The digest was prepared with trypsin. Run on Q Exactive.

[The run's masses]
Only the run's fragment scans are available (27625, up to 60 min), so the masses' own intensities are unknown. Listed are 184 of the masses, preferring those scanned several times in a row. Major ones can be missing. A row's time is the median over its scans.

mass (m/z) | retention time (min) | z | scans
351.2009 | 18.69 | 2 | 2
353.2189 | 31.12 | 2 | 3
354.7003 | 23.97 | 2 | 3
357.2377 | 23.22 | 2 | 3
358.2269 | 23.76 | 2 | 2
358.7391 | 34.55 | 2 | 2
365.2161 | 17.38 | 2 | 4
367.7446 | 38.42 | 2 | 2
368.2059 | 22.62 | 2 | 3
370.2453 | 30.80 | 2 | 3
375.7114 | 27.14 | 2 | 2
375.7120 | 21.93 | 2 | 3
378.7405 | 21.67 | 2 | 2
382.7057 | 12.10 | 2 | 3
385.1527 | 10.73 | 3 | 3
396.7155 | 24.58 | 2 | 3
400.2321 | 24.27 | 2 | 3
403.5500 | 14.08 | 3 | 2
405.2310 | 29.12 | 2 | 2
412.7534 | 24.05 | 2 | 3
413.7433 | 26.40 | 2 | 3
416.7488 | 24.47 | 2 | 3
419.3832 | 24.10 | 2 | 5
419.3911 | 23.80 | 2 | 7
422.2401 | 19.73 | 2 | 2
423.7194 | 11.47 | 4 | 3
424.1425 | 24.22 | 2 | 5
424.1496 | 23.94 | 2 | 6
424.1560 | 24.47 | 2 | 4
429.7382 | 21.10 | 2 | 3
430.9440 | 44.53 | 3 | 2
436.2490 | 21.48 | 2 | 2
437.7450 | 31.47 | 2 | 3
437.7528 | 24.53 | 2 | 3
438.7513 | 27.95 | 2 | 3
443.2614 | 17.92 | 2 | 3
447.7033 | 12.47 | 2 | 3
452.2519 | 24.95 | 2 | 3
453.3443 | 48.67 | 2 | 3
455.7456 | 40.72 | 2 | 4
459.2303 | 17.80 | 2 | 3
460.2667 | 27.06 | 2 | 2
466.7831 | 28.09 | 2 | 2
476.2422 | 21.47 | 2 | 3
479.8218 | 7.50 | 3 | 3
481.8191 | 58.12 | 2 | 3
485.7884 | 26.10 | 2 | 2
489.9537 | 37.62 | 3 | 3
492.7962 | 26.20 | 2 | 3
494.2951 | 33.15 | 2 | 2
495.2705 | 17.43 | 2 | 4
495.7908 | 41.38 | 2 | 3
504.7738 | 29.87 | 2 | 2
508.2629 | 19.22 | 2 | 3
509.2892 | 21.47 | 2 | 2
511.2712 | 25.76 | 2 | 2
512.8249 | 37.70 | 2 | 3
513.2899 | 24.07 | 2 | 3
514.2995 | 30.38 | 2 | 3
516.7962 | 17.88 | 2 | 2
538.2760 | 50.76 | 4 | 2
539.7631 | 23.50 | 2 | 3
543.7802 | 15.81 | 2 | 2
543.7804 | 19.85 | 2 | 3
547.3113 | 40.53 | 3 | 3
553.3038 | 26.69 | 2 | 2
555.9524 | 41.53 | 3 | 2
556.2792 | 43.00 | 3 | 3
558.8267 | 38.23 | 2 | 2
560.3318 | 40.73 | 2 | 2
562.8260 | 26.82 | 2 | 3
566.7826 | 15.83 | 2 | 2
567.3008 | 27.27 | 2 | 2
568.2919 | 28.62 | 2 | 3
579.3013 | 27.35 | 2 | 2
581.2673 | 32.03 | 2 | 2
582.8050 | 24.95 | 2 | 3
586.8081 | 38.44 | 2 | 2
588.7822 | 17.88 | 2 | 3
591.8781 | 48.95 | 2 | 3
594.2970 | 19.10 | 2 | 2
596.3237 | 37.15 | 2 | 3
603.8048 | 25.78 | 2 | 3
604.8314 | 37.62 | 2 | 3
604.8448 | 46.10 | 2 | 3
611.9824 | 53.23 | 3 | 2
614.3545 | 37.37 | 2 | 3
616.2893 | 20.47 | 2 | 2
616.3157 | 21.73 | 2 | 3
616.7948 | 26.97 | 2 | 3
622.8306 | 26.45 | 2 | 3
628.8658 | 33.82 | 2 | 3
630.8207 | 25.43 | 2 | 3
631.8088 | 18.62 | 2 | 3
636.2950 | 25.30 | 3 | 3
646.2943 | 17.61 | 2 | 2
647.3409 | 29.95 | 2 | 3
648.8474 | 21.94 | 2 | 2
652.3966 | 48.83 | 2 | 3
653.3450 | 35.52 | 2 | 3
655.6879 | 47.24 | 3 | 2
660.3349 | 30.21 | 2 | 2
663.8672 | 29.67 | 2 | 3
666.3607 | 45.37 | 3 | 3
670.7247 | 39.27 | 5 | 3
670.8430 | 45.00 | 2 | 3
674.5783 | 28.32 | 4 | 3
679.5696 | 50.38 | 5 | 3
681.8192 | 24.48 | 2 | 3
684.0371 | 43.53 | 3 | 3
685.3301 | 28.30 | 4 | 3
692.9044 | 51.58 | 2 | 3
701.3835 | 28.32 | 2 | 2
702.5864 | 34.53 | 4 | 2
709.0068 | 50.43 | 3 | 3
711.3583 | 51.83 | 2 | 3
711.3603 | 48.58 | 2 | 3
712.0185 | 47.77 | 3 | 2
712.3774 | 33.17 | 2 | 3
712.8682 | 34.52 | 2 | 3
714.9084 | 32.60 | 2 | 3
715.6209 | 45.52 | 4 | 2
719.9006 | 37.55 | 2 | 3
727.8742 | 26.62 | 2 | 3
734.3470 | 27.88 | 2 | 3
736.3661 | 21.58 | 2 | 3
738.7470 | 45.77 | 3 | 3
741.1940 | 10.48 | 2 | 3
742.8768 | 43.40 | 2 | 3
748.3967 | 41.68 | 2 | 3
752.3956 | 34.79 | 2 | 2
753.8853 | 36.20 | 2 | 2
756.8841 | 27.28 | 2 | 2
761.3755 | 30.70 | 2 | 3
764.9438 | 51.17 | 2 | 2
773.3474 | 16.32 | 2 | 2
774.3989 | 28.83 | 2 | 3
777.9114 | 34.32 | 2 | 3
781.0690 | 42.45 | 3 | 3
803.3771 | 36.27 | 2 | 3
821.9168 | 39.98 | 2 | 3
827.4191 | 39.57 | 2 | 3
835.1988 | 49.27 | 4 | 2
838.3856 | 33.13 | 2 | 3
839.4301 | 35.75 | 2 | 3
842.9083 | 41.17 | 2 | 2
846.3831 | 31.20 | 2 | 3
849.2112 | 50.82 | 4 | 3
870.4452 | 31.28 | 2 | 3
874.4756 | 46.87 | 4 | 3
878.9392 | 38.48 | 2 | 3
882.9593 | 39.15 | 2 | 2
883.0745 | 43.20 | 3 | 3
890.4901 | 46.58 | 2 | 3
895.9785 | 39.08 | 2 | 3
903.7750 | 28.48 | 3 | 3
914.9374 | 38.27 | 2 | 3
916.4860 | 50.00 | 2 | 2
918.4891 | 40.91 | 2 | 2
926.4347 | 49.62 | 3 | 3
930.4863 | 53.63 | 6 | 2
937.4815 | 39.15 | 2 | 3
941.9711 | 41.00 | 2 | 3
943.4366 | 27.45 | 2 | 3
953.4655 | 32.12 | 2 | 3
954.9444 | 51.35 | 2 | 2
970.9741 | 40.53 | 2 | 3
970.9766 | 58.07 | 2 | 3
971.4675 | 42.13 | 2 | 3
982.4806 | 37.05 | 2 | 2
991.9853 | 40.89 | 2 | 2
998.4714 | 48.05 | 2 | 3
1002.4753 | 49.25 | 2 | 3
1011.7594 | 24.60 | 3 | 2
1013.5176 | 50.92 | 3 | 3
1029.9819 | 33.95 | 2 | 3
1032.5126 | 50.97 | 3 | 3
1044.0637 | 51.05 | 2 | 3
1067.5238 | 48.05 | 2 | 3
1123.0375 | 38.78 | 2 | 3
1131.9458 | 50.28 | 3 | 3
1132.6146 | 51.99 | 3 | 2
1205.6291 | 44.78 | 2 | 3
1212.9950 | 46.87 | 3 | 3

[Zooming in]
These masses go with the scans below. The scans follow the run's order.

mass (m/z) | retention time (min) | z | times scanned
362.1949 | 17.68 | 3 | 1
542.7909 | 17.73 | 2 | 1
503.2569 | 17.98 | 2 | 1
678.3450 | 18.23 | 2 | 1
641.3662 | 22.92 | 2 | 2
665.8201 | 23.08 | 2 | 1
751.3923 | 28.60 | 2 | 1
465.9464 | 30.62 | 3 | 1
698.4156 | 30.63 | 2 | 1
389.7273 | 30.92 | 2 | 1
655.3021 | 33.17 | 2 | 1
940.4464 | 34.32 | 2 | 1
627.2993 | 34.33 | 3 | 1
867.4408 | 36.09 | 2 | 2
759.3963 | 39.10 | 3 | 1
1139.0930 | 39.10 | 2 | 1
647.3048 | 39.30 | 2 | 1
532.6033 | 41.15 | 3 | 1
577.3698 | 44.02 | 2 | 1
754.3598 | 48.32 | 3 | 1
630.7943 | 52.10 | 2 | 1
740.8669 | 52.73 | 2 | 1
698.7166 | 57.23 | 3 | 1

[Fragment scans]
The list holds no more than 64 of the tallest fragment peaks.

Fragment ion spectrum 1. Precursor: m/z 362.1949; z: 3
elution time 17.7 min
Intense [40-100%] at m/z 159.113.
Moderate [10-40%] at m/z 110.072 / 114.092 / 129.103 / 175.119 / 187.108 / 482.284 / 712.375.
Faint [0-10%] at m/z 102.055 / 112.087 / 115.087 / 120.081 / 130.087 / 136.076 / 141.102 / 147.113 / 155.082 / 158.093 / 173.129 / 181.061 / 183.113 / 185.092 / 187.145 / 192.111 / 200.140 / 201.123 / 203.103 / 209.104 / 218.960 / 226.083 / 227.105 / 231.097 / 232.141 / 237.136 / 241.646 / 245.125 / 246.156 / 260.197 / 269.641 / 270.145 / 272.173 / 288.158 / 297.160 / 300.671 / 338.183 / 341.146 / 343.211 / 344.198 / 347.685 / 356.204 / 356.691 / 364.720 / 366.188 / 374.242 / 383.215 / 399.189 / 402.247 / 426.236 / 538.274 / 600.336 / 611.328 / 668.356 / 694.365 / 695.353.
Fragment ions: 102.055 (E immonium); 110.072 (H immonium); 112.087 (R-NH3 immonium); 158.093 (y1-NH3); 159.113 (a2); 173.129 (internal VT-CO); 175.119 (y1); 183.113 (internal VT-H2O); 187.108 (b2); 192.111 (y3(2+)); 201.123 (internal VT); 203.103 (internal TE-CO); 209.104 (internal HA); 231.097 (internal TE); 237.136 (internal VH); 241.646 (y4(2+)); 246.156 (y2); 270.145 (internal SVT-H2O); 288.158 (internal SVT); 297.160 (y5-H2O(2+)); 347.685 (y6-H2O(2+)); 356.691 (y6(2+)); 366.188 (y3-NH3); 383.215 (y3); 482.284 (y4); 611.328 (y5); 694.365 (y6-H2O); 695.353 (y6-NH3); 712.375 (y6)
Proposed peptides:
1) SVSVTEVHAR - fairly confident, 90%

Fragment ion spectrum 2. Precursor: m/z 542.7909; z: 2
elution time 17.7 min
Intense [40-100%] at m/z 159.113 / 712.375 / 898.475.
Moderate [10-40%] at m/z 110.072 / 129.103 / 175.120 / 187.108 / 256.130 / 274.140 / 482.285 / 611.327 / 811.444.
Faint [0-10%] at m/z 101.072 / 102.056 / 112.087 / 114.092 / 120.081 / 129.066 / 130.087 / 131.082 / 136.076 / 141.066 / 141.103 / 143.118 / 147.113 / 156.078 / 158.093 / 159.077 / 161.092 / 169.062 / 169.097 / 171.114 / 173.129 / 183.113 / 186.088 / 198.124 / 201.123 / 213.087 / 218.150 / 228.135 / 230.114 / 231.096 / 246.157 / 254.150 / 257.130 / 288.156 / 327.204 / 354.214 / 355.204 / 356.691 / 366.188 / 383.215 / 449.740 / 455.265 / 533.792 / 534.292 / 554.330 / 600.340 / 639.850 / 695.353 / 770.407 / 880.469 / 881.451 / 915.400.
Same neutral mass as scan 1, at another charge and at about the same time. Recurring here: scan 1's b2, y1, y2, y3, y4, y5, y6 and y6(2+).
Fragment ions: 102.056 (E immonium); 110.072 (H immonium); 112.087 (R-NH3 immonium); 158.093 (y1-NH3); 159.113 (a2); 169.097 (b2-H2O); 173.129 (internal VT-CO); 175.120 (y1); 183.113 (internal VT-H2O); 187.108 (b2); 201.123 (internal VT); 213.087 (internal TE-H2O); 231.096 (internal TE); 246.157 (y2); 256.130 (b3-H2O); 274.140 (b3); 288.156 (internal SVT); 356.691 (y6(2+)); 366.188 (y3-NH3); 383.215 (y3); 449.740 (y8(2+)); 482.285 (y4); 533.792 (prec-H2O(2+)); 534.292 (prec-H2O(2+) isotope); 611.327 (y5); 695.353 (y6-NH3); 712.375 (y6); 811.444 (y7); 880.469 (y8-H2O); 881.451 (y8-NH3); 898.475 (y8)
Proposed peptides:
1) SVSVTEVHAR - confident, 99%

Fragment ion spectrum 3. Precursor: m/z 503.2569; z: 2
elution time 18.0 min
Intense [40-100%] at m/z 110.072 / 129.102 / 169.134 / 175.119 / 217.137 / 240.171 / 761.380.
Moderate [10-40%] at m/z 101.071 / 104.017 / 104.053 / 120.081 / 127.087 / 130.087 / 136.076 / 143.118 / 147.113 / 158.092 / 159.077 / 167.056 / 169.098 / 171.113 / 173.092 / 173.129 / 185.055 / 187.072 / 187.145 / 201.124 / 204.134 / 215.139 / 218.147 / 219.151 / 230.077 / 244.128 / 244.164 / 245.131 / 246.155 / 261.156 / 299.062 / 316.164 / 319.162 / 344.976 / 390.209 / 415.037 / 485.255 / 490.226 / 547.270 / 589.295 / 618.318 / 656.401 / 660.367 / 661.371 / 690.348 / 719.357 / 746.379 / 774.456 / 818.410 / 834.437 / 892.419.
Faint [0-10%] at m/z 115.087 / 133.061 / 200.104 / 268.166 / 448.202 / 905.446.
Fragment ions: 104.053 (M immonium); 129.102 (y1-H2O); 130.087 (y1-NH3); 147.113 (y1); 217.137 (a2); 244.128 (y2-NH3); 245.131 (b2); 261.156 (y2); 316.164 (b3); 490.226 (y4); 589.295 (y5); 690.348 (y6); 761.380 (y7); 892.419 (y8)
Proposed peptides:
1) LMATVNDNK - confident, 99%

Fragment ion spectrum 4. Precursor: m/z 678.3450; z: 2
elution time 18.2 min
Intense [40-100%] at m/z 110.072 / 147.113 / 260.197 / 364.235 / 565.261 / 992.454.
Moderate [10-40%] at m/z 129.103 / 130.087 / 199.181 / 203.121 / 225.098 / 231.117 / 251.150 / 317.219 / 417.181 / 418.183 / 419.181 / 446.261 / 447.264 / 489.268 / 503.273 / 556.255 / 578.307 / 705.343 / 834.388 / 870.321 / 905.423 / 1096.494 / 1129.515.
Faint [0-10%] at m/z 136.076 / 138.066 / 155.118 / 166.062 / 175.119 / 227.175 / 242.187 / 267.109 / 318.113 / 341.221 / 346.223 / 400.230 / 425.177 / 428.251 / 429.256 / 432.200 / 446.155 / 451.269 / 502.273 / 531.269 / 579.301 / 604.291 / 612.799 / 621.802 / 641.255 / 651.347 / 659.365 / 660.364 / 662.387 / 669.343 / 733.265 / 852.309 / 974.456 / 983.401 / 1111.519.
Fragment ions: 110.072 (H immonium); 129.103 (y1-H2O); 130.087 (y1-NH3); 147.113 (y1); 199.181 (a2); 225.098 (internal HS); 227.175 (b2); 242.187 (y2-H2O); 251.150 (internal LH); 260.197 (y2); 346.223 (b3-H2O); 364.235 (b3); 425.177 (internal HSAE); 446.155 (internal TDND); 451.269 (b4); 489.268 (y4); 556.255 (y10-H2O(2+)); 565.261 (y10(2+)); 604.291 (y5); 612.799 (y11-H2O(2+)); 621.802 (y11(2+)); 651.347 (b6); 669.343 (prec-H2O(2+)); 705.343 (y6); 834.388 (y7); 905.423 (y8); 992.454 (y9); 1096.494 (b10); 1129.515 (y10)
Proposed peptides:
1) ILHSAETDNDLK - confident, 99%

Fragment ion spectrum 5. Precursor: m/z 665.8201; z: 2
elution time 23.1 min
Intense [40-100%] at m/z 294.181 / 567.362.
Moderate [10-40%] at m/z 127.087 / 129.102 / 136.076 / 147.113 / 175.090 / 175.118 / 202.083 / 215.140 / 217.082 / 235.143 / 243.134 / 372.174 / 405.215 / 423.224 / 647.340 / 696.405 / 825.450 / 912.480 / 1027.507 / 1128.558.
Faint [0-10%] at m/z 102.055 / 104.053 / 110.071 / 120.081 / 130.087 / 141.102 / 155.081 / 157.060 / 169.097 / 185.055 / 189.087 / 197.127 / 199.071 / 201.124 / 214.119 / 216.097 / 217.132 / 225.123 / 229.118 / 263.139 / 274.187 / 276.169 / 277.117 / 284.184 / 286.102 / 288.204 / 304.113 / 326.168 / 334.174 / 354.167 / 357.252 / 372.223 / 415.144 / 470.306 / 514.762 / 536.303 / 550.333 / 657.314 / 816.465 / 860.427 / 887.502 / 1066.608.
Fragment ions: 102.055 (E immonium); 104.053 (M immonium); 175.090 (a2); 175.118 (y1); 274.187 (y2); 286.102 (internal TDS-H2O); 294.181 (internal PPV); 304.113 (internal TDS); 423.224 (internal EPPV); 470.306 (y4); 550.333 (y5-NH3); 567.362 (y5); 657.314 (prec-NH3(2+)); 696.405 (y6); 825.450 (y7); 912.480 (y8); 1027.507 (y9); 1128.558 (y10)
Proposed peptides:
1) AMTDSEEPPVVR - confident, 99%

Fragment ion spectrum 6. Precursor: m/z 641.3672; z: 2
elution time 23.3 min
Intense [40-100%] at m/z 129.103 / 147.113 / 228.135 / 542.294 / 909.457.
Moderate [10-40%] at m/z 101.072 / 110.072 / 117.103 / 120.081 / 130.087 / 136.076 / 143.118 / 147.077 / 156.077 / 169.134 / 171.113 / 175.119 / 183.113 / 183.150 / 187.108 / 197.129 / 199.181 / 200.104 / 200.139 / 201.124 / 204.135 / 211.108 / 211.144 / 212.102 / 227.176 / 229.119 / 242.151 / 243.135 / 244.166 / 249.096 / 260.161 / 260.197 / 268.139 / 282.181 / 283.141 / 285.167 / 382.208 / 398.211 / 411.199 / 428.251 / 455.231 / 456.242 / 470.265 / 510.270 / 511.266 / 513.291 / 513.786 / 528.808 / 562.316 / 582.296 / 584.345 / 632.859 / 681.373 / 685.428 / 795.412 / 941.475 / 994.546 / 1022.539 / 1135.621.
Fragment ions: 101.072 (a1); 129.103 (y1-H2O); 130.087 (y1-NH3); 147.113 (y1); 260.197 (y2); 268.139 (b2-NH3); 283.141 (b5-NH3(2+)); 285.167 (b2); 398.211 (b7(2+)); 455.231 (b8(2+)); 511.266 (b4); 582.296 (b5); 584.345 (y5-NH3); 632.859 (prec-NH3(2+)); 681.373 (b6); 795.412 (b7); 909.457 (b8); 994.546 (a9); 1022.539 (b9); 1135.621 (b10)
Proposed peptides:
1) QRPEAVNNLLK - confident, 99%

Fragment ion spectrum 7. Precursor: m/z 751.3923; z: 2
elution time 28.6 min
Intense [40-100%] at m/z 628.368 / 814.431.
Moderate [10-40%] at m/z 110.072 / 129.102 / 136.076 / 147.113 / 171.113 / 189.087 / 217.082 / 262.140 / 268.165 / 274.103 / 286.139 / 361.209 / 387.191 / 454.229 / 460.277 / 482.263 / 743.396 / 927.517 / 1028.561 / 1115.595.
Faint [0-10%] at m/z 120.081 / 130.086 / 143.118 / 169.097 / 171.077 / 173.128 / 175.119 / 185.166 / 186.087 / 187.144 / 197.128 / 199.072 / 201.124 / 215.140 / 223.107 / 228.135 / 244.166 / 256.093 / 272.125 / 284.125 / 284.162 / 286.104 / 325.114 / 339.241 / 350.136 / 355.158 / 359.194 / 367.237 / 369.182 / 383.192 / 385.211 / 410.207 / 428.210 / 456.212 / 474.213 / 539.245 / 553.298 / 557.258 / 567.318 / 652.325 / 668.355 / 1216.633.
Fragment ions: 129.102 (y1-H2O); 130.086 (y1-NH3); 143.118 (a2); 147.113 (y1); 169.097 (internal PA); 171.077 (internal TS-H2O); 171.113 (b2); 187.144 (internal TL-CO); 189.087 (internal TS); 197.128 (internal TL-H2O); 199.072 (internal DT-H2O); 215.140 (internal TL); 217.082 (internal DT); 256.093 (internal GDT-H2O); 262.140 (y2); 268.165 (internal PAV); 274.103 (internal GDT); 284.125 (internal ADP); 286.139 (b3); 355.158 (internal ADPA); 359.194 (a4); 361.209 (y3); 383.192 (internal DPAV); 385.211 (internal AVVD); 387.191 (b4); 456.212 (b5-H2O); 460.277 (y4); 482.263 (internal PAVVD); 557.258 (b6-H2O); 628.368 (y6); 743.396 (y7); 814.431 (y8); 927.517 (y9); 1028.561 (y10); 1115.595 (y11); 1216.633 (y12)
Proposed peptides:
1) LGDTSTLADPAVVDK - confident, 99%

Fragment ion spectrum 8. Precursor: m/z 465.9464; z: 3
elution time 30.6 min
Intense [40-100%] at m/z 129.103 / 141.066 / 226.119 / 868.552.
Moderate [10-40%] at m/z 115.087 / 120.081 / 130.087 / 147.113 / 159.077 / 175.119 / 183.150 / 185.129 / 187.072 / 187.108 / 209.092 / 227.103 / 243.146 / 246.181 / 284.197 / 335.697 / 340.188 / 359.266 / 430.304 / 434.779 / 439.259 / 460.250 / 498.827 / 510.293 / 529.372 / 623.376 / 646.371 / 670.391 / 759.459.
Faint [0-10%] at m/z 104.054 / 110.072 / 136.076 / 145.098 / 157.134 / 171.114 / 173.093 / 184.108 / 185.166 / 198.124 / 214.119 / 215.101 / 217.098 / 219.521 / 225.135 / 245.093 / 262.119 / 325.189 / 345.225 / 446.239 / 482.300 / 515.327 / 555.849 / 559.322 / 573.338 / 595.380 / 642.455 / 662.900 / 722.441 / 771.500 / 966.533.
Fragment ions: 129.103 (y1-H2O); 130.087 (y1-NH3); 147.113 (y1); 159.077 (a2); 187.072 (b2); 246.181 (y2); 284.197 (internal IVA); 340.188 (internal PEI); 359.266 (y3); 430.304 (y4); 434.779 (y8(2+)); 439.259 (internal PEIV); 498.827 (y9(2+)); 510.293 (internal PEIVA); 529.372 (y5); 555.849 (y10(2+)); 623.376 (internal PEIVAL); 642.455 (y6); 662.900 (y12(2+)); 771.500 (y7); 868.552 (y8); 966.533 (b9)
Proposed peptides:
1) ADVNKPEIVALVK - confident, 99%
Likely also present: FNPIDVAR (2+), giving 175.119 (y1); 262.119 (b2); 345.225 (y3); 460.250 (y4); 573.338 (y5); 670.391 (y6)

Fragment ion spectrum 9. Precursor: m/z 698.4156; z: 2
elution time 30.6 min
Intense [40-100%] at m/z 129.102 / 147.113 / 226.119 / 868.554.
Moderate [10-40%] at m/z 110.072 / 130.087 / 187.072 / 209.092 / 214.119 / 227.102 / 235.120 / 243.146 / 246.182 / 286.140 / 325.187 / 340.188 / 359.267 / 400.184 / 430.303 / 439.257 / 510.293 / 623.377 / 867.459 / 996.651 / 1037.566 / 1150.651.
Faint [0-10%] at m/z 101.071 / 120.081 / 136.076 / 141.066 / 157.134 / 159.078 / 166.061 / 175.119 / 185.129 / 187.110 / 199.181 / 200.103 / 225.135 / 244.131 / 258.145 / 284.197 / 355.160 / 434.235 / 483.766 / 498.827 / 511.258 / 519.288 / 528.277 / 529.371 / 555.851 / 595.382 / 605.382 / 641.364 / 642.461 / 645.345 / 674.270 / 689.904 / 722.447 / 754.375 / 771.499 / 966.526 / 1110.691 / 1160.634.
Same neutral mass as scan 8, in a different charge state and at about the same time. Shared peaks include that scan's y3, y4, y5, y6, y7, y8, y9(2+) and y10(2+).
Fragment ions: 129.102 (y1-H2O); 130.087 (y1-NH3); 147.113 (y1); 157.134 (internal AL-CO); 159.078 (a2); 185.129 (internal AL); 187.072 (b2); 209.092 (internal PE-H2O); 214.119 (internal VN); 227.102 (internal PE); 243.146 (internal NK); 246.182 (y2); 258.145 (a3); 284.197 (internal IVA); 286.140 (b3); 340.188 (internal PEI); 359.267 (y3); 400.184 (b4); 430.303 (y4); 434.235 (b8(2+)); 439.257 (internal PEIV); 483.766 (b9(2+)); 498.827 (y9(2+)); 510.293 (internal PEIVA); 511.258 (b5-NH3); 519.288 (b10(2+)); 528.277 (b5); 529.371 (y5); 555.851 (y10(2+)); 605.382 (y11(2+)); 623.377 (internal PEIVAL); 642.461 (y6); 689.904 (prec-NH3(2+)); 754.375 (b7); 771.499 (y7); 867.459 (b8); 868.554 (y8); 966.526 (b9); 996.651 (y9); 1037.566 (b10); 1110.691 (y10); 1150.651 (b11)
Proposed peptides:
1) ADVNKPEIVALVK - confident, 99%

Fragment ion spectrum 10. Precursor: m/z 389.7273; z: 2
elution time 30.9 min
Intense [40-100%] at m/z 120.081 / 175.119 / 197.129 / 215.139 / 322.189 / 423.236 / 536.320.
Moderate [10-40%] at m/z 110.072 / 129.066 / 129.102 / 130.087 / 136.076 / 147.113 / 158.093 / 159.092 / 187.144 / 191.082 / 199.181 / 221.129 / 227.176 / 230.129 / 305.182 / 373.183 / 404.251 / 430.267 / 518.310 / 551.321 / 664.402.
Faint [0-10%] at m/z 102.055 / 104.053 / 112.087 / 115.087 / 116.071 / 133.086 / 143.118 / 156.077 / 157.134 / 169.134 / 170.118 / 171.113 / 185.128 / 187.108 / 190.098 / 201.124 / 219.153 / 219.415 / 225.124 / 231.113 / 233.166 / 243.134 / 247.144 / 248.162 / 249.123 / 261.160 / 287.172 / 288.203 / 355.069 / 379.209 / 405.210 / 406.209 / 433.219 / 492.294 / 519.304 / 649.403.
Fragment ions: no ion series assigned
Proposed peptides: not identified

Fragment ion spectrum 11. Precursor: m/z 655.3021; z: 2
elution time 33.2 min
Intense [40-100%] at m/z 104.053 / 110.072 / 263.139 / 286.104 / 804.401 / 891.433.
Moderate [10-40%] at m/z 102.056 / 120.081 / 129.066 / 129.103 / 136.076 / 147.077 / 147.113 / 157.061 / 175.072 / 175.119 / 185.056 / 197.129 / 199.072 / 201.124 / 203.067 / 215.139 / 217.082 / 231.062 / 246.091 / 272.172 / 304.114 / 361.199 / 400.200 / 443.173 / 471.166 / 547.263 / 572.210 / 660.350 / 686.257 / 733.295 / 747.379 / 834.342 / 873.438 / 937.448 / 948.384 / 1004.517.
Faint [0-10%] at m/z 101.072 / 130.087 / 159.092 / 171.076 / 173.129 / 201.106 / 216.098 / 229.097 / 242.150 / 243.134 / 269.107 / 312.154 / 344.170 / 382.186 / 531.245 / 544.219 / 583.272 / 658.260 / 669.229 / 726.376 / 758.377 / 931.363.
Fragment ions: 102.056 (E immonium); 104.053 (M immonium); 120.081 (F immonium); 175.119 (y1); 272.172 (y2); 583.272 (y9(2+)); 726.376 (y6-CH4SO); 937.448 (y7)
Proposed peptides:
1) GSPMFM[+15.9949]EIEPR - fairly confident, 85%

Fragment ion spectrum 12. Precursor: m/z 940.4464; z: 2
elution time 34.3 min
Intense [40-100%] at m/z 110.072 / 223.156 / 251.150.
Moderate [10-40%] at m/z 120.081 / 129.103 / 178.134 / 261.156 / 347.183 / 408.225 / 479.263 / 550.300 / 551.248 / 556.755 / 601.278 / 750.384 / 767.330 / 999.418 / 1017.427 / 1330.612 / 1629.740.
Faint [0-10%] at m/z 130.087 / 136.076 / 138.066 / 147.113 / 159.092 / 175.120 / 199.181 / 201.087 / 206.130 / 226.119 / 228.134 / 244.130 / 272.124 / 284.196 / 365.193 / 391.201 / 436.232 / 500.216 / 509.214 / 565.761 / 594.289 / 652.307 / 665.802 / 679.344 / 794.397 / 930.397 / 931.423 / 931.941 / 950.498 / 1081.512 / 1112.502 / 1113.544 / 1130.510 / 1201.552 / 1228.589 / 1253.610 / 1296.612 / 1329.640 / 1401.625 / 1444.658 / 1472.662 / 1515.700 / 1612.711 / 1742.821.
Fragment ions: 110.072 (H immonium); 120.081 (F immonium); 129.103 (y1-H2O); 130.087 (y1-NH3); 136.076 (Y immonium); 147.113 (y1); 201.087 (internal AE); 223.156 (a2); 228.134 (internal IN); 244.130 (y2-NH3); 251.150 (b2); 261.156 (y2); 272.124 (internal AEA); 347.183 (b3-H2O); 365.193 (b3); 391.201 (y3-NH3); 408.225 (y3); 436.232 (b4); 479.263 (y4); 500.216 (b9-H2O(2+)); 509.214 (b9(2+)); 550.300 (y5); 556.755 (b10-H2O(2+)); 565.761 (b10(2+)); 601.278 (b11(2+)); 652.307 (b6); 665.802 (b12(2+)); 679.344 (y6); 750.384 (y7); 767.330 (b7); 930.397 (b8); 931.941 (prec-NH3(2+)); 950.498 (y9); 999.418 (b9-H2O); 1017.427 (b9); 1112.502 (b10-H2O); 1113.544 (y10); 1130.510 (b10); 1201.552 (b11); 1228.589 (y11); 1329.640 (y12); 1330.612 (b12); 1401.625 (b13); 1444.658 (y13); 1472.662 (b14); 1515.700 (y14); 1612.711 (y15-NH3); 1629.740 (y15); 1742.821 (y16)
Proposed peptides:
1) HINADTDYSIAEAAFNK - confident, 99%
Likely also present: IIGATESQDTASIFQDGK (2+), giving 284.196 (b3); 594.289 (y5); 1081.512 (y10); 1296.612 (y12)

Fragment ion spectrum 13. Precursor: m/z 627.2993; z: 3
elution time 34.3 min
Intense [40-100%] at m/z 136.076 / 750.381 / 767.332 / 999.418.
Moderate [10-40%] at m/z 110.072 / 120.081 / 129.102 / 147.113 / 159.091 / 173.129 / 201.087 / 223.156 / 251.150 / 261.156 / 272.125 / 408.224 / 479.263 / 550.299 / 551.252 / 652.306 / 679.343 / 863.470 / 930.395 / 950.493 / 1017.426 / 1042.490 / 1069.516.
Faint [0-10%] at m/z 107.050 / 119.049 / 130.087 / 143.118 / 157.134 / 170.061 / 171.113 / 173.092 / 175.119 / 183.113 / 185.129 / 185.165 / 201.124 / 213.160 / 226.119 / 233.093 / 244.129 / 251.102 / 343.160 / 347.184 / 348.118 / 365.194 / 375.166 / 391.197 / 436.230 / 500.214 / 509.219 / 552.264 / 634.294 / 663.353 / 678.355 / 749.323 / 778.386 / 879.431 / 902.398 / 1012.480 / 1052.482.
Same neutral mass as scan 12, at another charge and at about the same time. Recurring here: scan 12's y1, y2, y3, y4, y5, y6, y7 and y9.
Fragment ions: 110.072 (H immonium); 120.081 (F immonium); 129.102 (y1-H2O); 130.087 (y1-NH3); 136.076 (Y immonium); 147.113 (y1); 157.134 (internal IA-CO); 173.092 (internal AE-CO); 173.129 (internal SI-CO); 183.113 (internal SI-H2O); 185.129 (internal IA); 201.087 (internal AE); 201.124 (internal SI); 223.156 (a2); 233.093 (internal YS-H2O); 244.129 (y2-NH3); 251.102 (internal YS); 251.150 (b2); 261.156 (y2); 272.125 (internal AEA); 343.160 (internal AEAA); 347.184 (b3-H2O); 365.194 (b3); 375.166 (b7-H2O(2+)); 391.197 (y3-NH3); 408.224 (y3); 436.230 (b4); 479.263 (y4); 500.214 (b9-H2O(2+)); 509.219 (b9(2+)); 550.299 (y5); 551.252 (b5); 634.294 (b6-H2O); 652.306 (b6); 679.343 (y6); 749.323 (b7-H2O); 750.381 (y7); 767.332 (b7); 863.470 (y8); 902.398 (a8); 930.395 (b8); 950.493 (y9); 999.418 (b9-H2O); 1017.426 (b9)
Proposed peptides:
1) HINADTDYSIAEAAFNK - confident, 99%

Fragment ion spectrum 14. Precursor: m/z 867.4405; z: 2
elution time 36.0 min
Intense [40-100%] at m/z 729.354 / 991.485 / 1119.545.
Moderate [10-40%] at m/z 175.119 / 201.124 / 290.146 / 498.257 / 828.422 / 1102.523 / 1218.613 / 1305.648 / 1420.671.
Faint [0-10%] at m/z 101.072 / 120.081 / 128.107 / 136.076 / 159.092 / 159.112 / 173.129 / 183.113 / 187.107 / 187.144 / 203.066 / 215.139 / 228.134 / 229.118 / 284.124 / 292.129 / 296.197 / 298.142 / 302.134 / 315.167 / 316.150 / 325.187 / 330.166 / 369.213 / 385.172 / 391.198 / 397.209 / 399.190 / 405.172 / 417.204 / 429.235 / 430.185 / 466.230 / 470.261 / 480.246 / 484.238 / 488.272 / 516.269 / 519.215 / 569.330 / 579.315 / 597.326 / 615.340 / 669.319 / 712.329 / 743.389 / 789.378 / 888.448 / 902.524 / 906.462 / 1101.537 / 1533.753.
Fragment ions: 101.072 (Q immonium); 136.076 (Y immonium); 159.112 (internal SV-CO); 173.129 (a2); 175.119 (y1); 183.113 (b2-H2O); 187.107 (internal SV); 187.144 (internal TL-CO); 201.124 (b2); 203.066 (internal DS); 215.139 (internal TL); 228.134 (internal VQ); 229.118 (internal LD); 284.124 (internal DSV-H2O); 290.146 (y2); 292.129 (internal QY); 296.197 (b3-H2O); 298.142 (internal LDS-H2O); 302.134 (internal DSV); 315.167 (internal SVQ); 316.150 (internal LDS); 325.187 (internal PIN); 330.166 (internal TLD); 391.198 (internal VQY); 405.172 (y3); 429.235 (b4); 488.272 (a5); 498.257 (b5-H2O); 516.269 (b5); 519.215 (y4); 597.326 (b6-H2O); 615.340 (b6); 712.329 (y6-NH3); 729.354 (y6); 743.389 (b7); 828.422 (y7); 888.448 (b8-H2O); 906.462 (b8); 991.485 (y8); 1101.537 (y9-H2O); 1102.523 (y9-NH3); 1119.545 (y9); 1218.613 (y10); 1305.648 (y11); 1420.671 (y12); 1533.753 (y13)
Proposed peptides:
1) VTLDSVQYVPINDDR - confident, 99%

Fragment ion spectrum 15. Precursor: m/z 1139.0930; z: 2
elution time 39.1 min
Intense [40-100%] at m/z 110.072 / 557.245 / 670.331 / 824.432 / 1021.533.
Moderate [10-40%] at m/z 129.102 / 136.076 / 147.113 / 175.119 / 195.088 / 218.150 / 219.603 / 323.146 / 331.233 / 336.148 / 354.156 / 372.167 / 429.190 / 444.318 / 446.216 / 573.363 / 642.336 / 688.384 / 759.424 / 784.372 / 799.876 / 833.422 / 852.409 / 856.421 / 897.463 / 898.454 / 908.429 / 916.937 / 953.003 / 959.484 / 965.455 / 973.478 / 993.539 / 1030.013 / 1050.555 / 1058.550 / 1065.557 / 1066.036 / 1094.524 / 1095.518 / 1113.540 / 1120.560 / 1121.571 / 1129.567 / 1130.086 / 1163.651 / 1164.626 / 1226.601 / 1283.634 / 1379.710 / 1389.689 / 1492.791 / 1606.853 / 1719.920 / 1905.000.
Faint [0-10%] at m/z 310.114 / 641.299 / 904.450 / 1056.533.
Fragment ions: 110.072 (H immonium); 129.102 (y1-H2O); 147.113 (y1); 195.088 (internal HG); 218.150 (y2); 323.146 (internal HGQ); 331.233 (y3); 354.156 (b3-H2O); 372.167 (b3); 429.190 (b4); 444.318 (y4); 557.245 (b5); 573.363 (y5); 642.336 (a6); 670.331 (b6); 688.384 (y6); 759.424 (y7); 784.372 (b7); 852.409 (b16(2+)); 897.463 (b8); 908.429 (b17-NH3(2+)); 916.937 (b17(2+)); 953.003 (y18(2+)); 973.478 (b18(2+)); 993.539 (y9); 1021.533 (y19(2+)); 1030.013 (b19(2+)); 1050.555 (y10); 1056.533 (b20-H2O(2+)); 1095.518 (b10-H2O); 1113.540 (b10); 1129.567 (prec-H2O(2+)); 1130.086 (prec-NH3(2+)); 1163.651 (y11); 1226.601 (b11); 1283.634 (b12); 1379.710 (y13); 1492.791 (y14); 1606.853 (y15); 1719.920 (y16); 1905.000 (y18)
Proposed peptides:
1) FSHGQINLSELGPHADELLAK via the M+1 peak - confident, 99%

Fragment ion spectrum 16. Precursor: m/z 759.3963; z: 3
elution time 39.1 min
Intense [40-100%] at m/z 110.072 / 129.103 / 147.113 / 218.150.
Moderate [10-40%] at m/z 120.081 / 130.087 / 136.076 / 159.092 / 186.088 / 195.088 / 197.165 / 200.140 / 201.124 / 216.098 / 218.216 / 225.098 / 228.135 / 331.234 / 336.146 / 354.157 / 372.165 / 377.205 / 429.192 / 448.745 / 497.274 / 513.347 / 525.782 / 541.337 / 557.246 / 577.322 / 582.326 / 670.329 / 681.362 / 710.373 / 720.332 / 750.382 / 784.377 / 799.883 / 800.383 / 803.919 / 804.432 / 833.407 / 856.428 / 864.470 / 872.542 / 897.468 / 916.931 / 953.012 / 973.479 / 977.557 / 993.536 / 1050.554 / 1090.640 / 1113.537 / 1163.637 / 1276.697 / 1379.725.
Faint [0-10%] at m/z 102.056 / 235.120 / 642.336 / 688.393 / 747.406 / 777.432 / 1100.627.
Fragment ions: 102.056 (E immonium); 110.072 (H immonium); 120.081 (F immonium); 129.103 (y1-H2O); 130.087 (y1-NH3); 147.113 (y1); 186.088 (internal GQ); 195.088 (internal HG); 200.140 (y2-H2O); 201.124 (y2-NH3); 218.150 (y2); 225.098 (internal SH); 228.135 (internal IN); 235.120 (internal PH); 331.234 (y3); 354.157 (b3-H2O); 372.165 (b3); 429.192 (b4); 448.745 (y8(2+)); 497.274 (y9(2+)); 525.782 (y10(2+)); 557.246 (b5); 582.326 (y11(2+)); 642.336 (a6); 670.329 (b6); 681.362 (y13-H2O(2+)); 688.393 (y6); 710.373 (y20(3+)); 750.382 (b14-H2O(2+)); 784.377 (b7); 803.919 (y15(2+)); 897.468 (b8); 916.931 (b17(2+)); 953.012 (y18(2+)); 973.479 (b18(2+)); 993.536 (y9); 1050.554 (y10); 1113.537 (b10); 1163.637 (y11); 1379.725 (y13)
Proposed peptides:
1) FSHGQINLSELGPHADELLAK - confident, 99%
Likely also present: KIDAIISSLSITEK (2+), giving 377.205 (y3); 541.337 (b5); 577.322 (y5); 777.432 (y7); 864.470 (y8); 977.557 (y9); 1090.640 (y10); 1276.697 (y12)

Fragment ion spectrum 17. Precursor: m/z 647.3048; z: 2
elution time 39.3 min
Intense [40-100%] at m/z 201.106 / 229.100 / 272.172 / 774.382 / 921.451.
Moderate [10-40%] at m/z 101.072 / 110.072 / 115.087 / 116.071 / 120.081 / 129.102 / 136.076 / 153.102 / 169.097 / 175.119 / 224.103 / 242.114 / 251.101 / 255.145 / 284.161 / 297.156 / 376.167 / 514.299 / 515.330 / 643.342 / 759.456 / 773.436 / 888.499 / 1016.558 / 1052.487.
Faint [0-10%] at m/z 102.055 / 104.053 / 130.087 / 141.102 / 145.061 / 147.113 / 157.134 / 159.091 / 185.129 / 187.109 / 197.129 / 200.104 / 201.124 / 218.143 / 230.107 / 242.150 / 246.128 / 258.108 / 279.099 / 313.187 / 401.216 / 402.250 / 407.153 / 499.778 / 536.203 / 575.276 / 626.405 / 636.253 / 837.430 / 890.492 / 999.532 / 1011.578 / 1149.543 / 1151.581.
Relative to scan 11, this peptide measures about 15.99 Da lighter. The peaks in common include scan 11's y1 and y2. Moved by the same mass, divided by the ion's charge: scan 11's y7 to 921.451, y9(2+) to 575.276.
Fragment ions: 102.055 (E immonium); 104.053 (M immonium); 120.081 (F immonium); 145.061 (b2); 175.119 (y1); 201.106 (internal PM-CO); 224.103 (b3-H2O); 229.100 (internal PM); 242.114 (b3); 255.145 (y2-NH3); 272.172 (y2); 376.167 (internal PMF); 401.216 (y3); 514.299 (y4); 575.276 (y9(2+)); 636.253 (internal PMFME); 643.342 (y5); 774.382 (y6); 921.451 (y7); 1052.487 (y8); 1149.543 (y9)
Proposed peptides:
1) GSPMFMEIEPR - confident, 99%

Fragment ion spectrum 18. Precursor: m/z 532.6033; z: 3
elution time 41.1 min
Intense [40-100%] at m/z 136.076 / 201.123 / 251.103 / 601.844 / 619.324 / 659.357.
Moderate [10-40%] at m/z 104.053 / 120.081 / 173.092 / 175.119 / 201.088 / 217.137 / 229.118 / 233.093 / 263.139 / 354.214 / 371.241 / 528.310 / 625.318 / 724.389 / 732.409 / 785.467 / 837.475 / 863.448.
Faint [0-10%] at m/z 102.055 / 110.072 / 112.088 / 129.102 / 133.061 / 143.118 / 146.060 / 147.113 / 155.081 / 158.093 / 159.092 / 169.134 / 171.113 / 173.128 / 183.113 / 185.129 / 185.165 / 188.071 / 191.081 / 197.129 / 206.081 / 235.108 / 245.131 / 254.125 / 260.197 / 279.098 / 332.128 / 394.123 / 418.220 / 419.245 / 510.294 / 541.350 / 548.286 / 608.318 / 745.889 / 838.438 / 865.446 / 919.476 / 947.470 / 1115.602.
Fragment ions: 112.088 (R-NH3 immonium); 120.081 (F immonium); 136.076 (Y immonium); 143.118 (internal GI-CO); 158.093 (y1-NH3); 169.134 (internal PV-CO); 171.113 (internal GI); 175.119 (y1); 197.129 (internal PV); 245.131 (internal PF); 251.103 (a2); 279.098 (b2); 354.214 (y3-NH3); 371.241 (y3); 394.123 (b3); 418.220 (internal FNR); 528.310 (y9(2+)); 541.350 (y5); 601.844 (y10(2+)); 659.357 (y11(2+)); 785.467 (y7)
Proposed peptides:
1) DYDFNRPFGIPVR - confident, 99%
Likely also present: DLIVDSYLK (2+), giving 147.113 (y1); 229.118 (b2); 260.197 (y2); 510.294 (y4); 625.318 (y5); 724.389 (y6); 837.475 (y7); 919.476 (b8)

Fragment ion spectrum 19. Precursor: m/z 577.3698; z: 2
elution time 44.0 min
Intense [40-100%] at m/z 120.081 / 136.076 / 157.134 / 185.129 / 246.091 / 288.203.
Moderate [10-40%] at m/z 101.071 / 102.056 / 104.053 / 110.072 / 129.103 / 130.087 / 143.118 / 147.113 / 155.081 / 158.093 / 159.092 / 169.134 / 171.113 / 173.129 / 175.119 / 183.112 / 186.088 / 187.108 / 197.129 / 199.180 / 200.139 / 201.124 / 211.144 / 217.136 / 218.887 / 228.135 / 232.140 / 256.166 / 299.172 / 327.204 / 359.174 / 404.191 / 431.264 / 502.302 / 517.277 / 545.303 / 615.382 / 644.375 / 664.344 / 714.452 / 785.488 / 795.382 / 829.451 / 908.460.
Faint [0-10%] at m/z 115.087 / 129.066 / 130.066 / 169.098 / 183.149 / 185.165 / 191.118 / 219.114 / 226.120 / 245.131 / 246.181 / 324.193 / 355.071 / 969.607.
Fragment ions: 101.071 (Q immonium); 129.103 (y1-H2O); 130.087 (y1-NH3); 147.113 (y1); 157.134 (a2); 185.129 (b2); 246.181 (y2); 256.166 (b3); 431.264 (y4); 502.302 (y5); 615.382 (y6); 714.452 (y7); 785.488 (y8); 969.607 (y10)
Proposed peptides:
1) ALALAVLAGQVK - confident, 99%

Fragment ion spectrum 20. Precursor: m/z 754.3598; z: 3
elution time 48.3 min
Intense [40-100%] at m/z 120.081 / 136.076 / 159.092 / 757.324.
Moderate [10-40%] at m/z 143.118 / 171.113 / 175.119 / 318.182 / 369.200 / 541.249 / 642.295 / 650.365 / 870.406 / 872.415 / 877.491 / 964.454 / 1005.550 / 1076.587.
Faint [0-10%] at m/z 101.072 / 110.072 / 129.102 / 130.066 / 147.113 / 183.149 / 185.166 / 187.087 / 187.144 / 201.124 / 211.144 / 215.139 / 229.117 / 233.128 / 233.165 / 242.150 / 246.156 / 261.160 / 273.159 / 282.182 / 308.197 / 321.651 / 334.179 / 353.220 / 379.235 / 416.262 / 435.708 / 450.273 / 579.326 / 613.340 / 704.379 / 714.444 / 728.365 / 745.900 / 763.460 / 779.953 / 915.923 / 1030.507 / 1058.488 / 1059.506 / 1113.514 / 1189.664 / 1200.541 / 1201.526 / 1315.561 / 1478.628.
Fragment ions: 110.072 (H immonium); 136.076 (Y immonium); 143.118 (a2); 159.092 (W immonium); 171.113 (b2); 175.119 (y1); 183.149 (internal PL-CO); 201.124 (internal LD-CO); 211.144 (internal PL); 229.117 (internal LD); 282.182 (internal PLA); 308.197 (internal PPL); 321.651 (y6(2+)); 334.179 (b3); 353.220 (internal PLAA); 369.200 (y3); 379.235 (internal PPLA); 435.708 (y8(2+)); 450.273 (internal PPLAA); 541.249 (y5); 613.340 (internal PPLAAY); 642.295 (y6); 757.324 (y7); 870.406 (y8); 915.923 (y17(2+)); 964.454 (y18(2+)); 1113.514 (y10); 1200.541 (y11); 1315.561 (y12); 1478.628 (y13)
Proposed peptides:
1) GLYPPLAAYDSGWLDTGDGHR - confident, 99%

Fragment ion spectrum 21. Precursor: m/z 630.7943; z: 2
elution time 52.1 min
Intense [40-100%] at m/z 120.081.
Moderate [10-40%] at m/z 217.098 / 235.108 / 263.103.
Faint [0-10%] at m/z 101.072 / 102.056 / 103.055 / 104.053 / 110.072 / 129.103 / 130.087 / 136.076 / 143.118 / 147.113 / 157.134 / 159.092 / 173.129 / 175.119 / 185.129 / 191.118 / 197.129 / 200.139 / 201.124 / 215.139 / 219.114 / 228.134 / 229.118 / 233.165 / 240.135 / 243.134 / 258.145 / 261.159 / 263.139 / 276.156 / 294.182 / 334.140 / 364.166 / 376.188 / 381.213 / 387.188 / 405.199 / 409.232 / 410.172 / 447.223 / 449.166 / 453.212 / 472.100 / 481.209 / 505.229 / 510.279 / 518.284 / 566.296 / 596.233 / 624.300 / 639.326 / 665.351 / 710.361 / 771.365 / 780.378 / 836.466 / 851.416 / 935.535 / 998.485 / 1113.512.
Fragment ions: 102.056 (E immonium); 120.081 (F immonium); 129.103 (y1-H2O); 130.087 (y1-NH3); 147.113 (y1); 191.118 (internal FA-CO); 215.139 (internal IE-CO); 219.114 (internal FA); 233.165 (internal FI-CO); 235.108 (a2); 243.134 (internal IE); 258.145 (y2-H2O); 261.159 (internal FI); 263.103 (b2); 276.156 (y2); 334.140 (internal DFA); 376.188 (internal DFI); 387.188 (y3-H2O); 405.199 (y3); 410.172 (b3); 447.223 (internal ADFI); 449.166 (internal DFAD); 453.212 (a4); 481.209 (b4); 505.229 (internal DFIE); 518.284 (y4); 596.233 (b5); 665.351 (y5); 780.378 (y6); 851.416 (y7); 998.485 (y8); 1113.512 (y9)
Proposed peptides:
1) FDFADFIEEK - confident, 99%
Likely also present: IKEHMTEIMQLLNLDLSDDSLAETPHR (5+), giving 175.119 (y1); 409.232 (y3); 510.279 (y4); 639.326 (b5); 710.361 (y6)

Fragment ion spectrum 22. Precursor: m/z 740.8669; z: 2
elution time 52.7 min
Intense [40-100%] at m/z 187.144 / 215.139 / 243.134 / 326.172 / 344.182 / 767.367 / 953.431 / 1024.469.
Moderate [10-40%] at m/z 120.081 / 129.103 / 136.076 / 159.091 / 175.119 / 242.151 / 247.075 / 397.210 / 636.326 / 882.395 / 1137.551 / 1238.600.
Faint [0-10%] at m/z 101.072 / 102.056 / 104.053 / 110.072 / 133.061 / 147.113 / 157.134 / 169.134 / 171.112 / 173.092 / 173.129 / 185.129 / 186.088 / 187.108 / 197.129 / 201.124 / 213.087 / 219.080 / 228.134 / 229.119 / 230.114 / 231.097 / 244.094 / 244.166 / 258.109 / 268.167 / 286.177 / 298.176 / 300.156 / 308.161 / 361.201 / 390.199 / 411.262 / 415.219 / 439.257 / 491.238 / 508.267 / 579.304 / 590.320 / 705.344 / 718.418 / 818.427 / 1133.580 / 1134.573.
Fragment ions: 102.056 (E immonium); 104.053 (M immonium); 120.081 (F immonium); 157.134 (internal IA-CO); 159.091 (W immonium); 175.119 (y1); 185.129 (internal IA); 213.087 (internal ET-H2O); 215.139 (a2); 219.080 (internal DM-CO); 231.097 (internal ET); 243.134 (b2); 247.075 (internal DM); 258.109 (internal AAD); 268.167 (internal TIA-H2O); 286.177 (internal TIA); 326.172 (b3-H2O); 344.182 (b3); 361.201 (y2); 415.219 (internal ETIA); 439.257 (b4-H2O); 491.238 (y3-NH3); 508.267 (y3); 579.304 (y4); 636.326 (y5); 767.367 (y6); 882.395 (y7); 953.431 (y8); 1024.469 (y9); 1137.551 (y10); 1238.600 (y11)
Proposed peptides:
1) LETIAADMGAFWR - confident, 99%

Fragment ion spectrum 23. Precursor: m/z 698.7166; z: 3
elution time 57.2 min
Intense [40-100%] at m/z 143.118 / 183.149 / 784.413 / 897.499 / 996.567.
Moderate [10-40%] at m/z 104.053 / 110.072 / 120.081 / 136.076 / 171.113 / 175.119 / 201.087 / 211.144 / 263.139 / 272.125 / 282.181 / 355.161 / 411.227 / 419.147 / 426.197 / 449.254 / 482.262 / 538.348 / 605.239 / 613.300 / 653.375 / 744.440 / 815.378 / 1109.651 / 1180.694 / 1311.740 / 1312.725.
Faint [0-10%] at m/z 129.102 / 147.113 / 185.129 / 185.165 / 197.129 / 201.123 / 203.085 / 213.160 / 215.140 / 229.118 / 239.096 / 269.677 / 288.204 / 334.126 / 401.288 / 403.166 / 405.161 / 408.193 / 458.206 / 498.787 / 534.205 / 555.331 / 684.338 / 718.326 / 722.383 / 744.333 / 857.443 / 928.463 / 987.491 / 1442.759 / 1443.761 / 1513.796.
Fragment ions: 104.053 (M immonium); 110.072 (H immonium); 143.118 (a2); 171.113 (b2); 175.119 (y1); 183.149 (internal PI-CO); 185.129 (internal IA); 185.165 (internal IV-CO); 197.129 (internal VP); 201.087 (internal AE); 203.085 (internal AM); 211.144 (internal PI); 213.160 (internal IV); 269.677 (y4(2+)); 272.125 (internal AEA); 282.181 (internal PIA); 288.204 (y2); 334.126 (internal AMM); 401.288 (y3); 403.166 (internal AEAM); 405.161 (internal AMMA); 411.227 (internal PIAE); 449.254 (y7(2+)); 482.262 (internal PIAEA); 498.787 (y8(2+)); 538.348 (y4); 555.331 (y9(2+)); 613.300 (internal PIAEAM); 653.375 (y5); 784.413 (y6); 857.443 (y15(2+)); 897.499 (y7); 996.567 (y8); 1109.651 (y9); 1180.694 (y10); 1311.740 (y11); 1442.759 (y12); 1443.761 (y12 isotope); 1513.796 (y13)
Proposed peptides:
1) AVPIAEAMMAIVLMDHLLR - confident, 99%

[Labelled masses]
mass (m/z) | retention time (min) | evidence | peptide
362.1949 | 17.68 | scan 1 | SVSVTEVHAR
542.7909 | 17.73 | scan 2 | SVSVTEVHAR
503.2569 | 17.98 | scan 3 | LMATVNDNK
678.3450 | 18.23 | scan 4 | ILHSAETDNDLK
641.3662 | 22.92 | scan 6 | QRPEAVNNLLK
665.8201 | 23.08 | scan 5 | AMTDSEEPPVVR
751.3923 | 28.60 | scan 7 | LGDTSTLADPAVVDK
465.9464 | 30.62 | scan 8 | ADVNKPEIVALVK
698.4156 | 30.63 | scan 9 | ADVNKPEIVALVK
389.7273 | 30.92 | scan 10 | not assigned
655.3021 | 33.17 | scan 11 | GSPMFM[+15.9949]EIEPR
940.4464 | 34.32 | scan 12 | HINADTDYSIAEAAFNK
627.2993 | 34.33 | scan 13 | HINADTDYSIAEAAFNK
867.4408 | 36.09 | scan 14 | VTLDSVQYVPINDDR
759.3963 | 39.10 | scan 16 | FSHGQINLSELGPHADELLAK
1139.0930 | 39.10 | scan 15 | FSHGQINLSELGPHADELLAK via the M+1 peak
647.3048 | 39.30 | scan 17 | GSPMFMEIEPR
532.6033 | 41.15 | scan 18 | DYDFNRPFGIPVR
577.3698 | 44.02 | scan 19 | ALALAVLAGQVK
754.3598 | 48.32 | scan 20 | GLYPPLAAYDSGWLDTGDGHR
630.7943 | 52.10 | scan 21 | FDFADFIEEK
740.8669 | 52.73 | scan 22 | LETIAADMGAFWR
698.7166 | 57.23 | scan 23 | AVPIAEAMMAIVLMDHLLR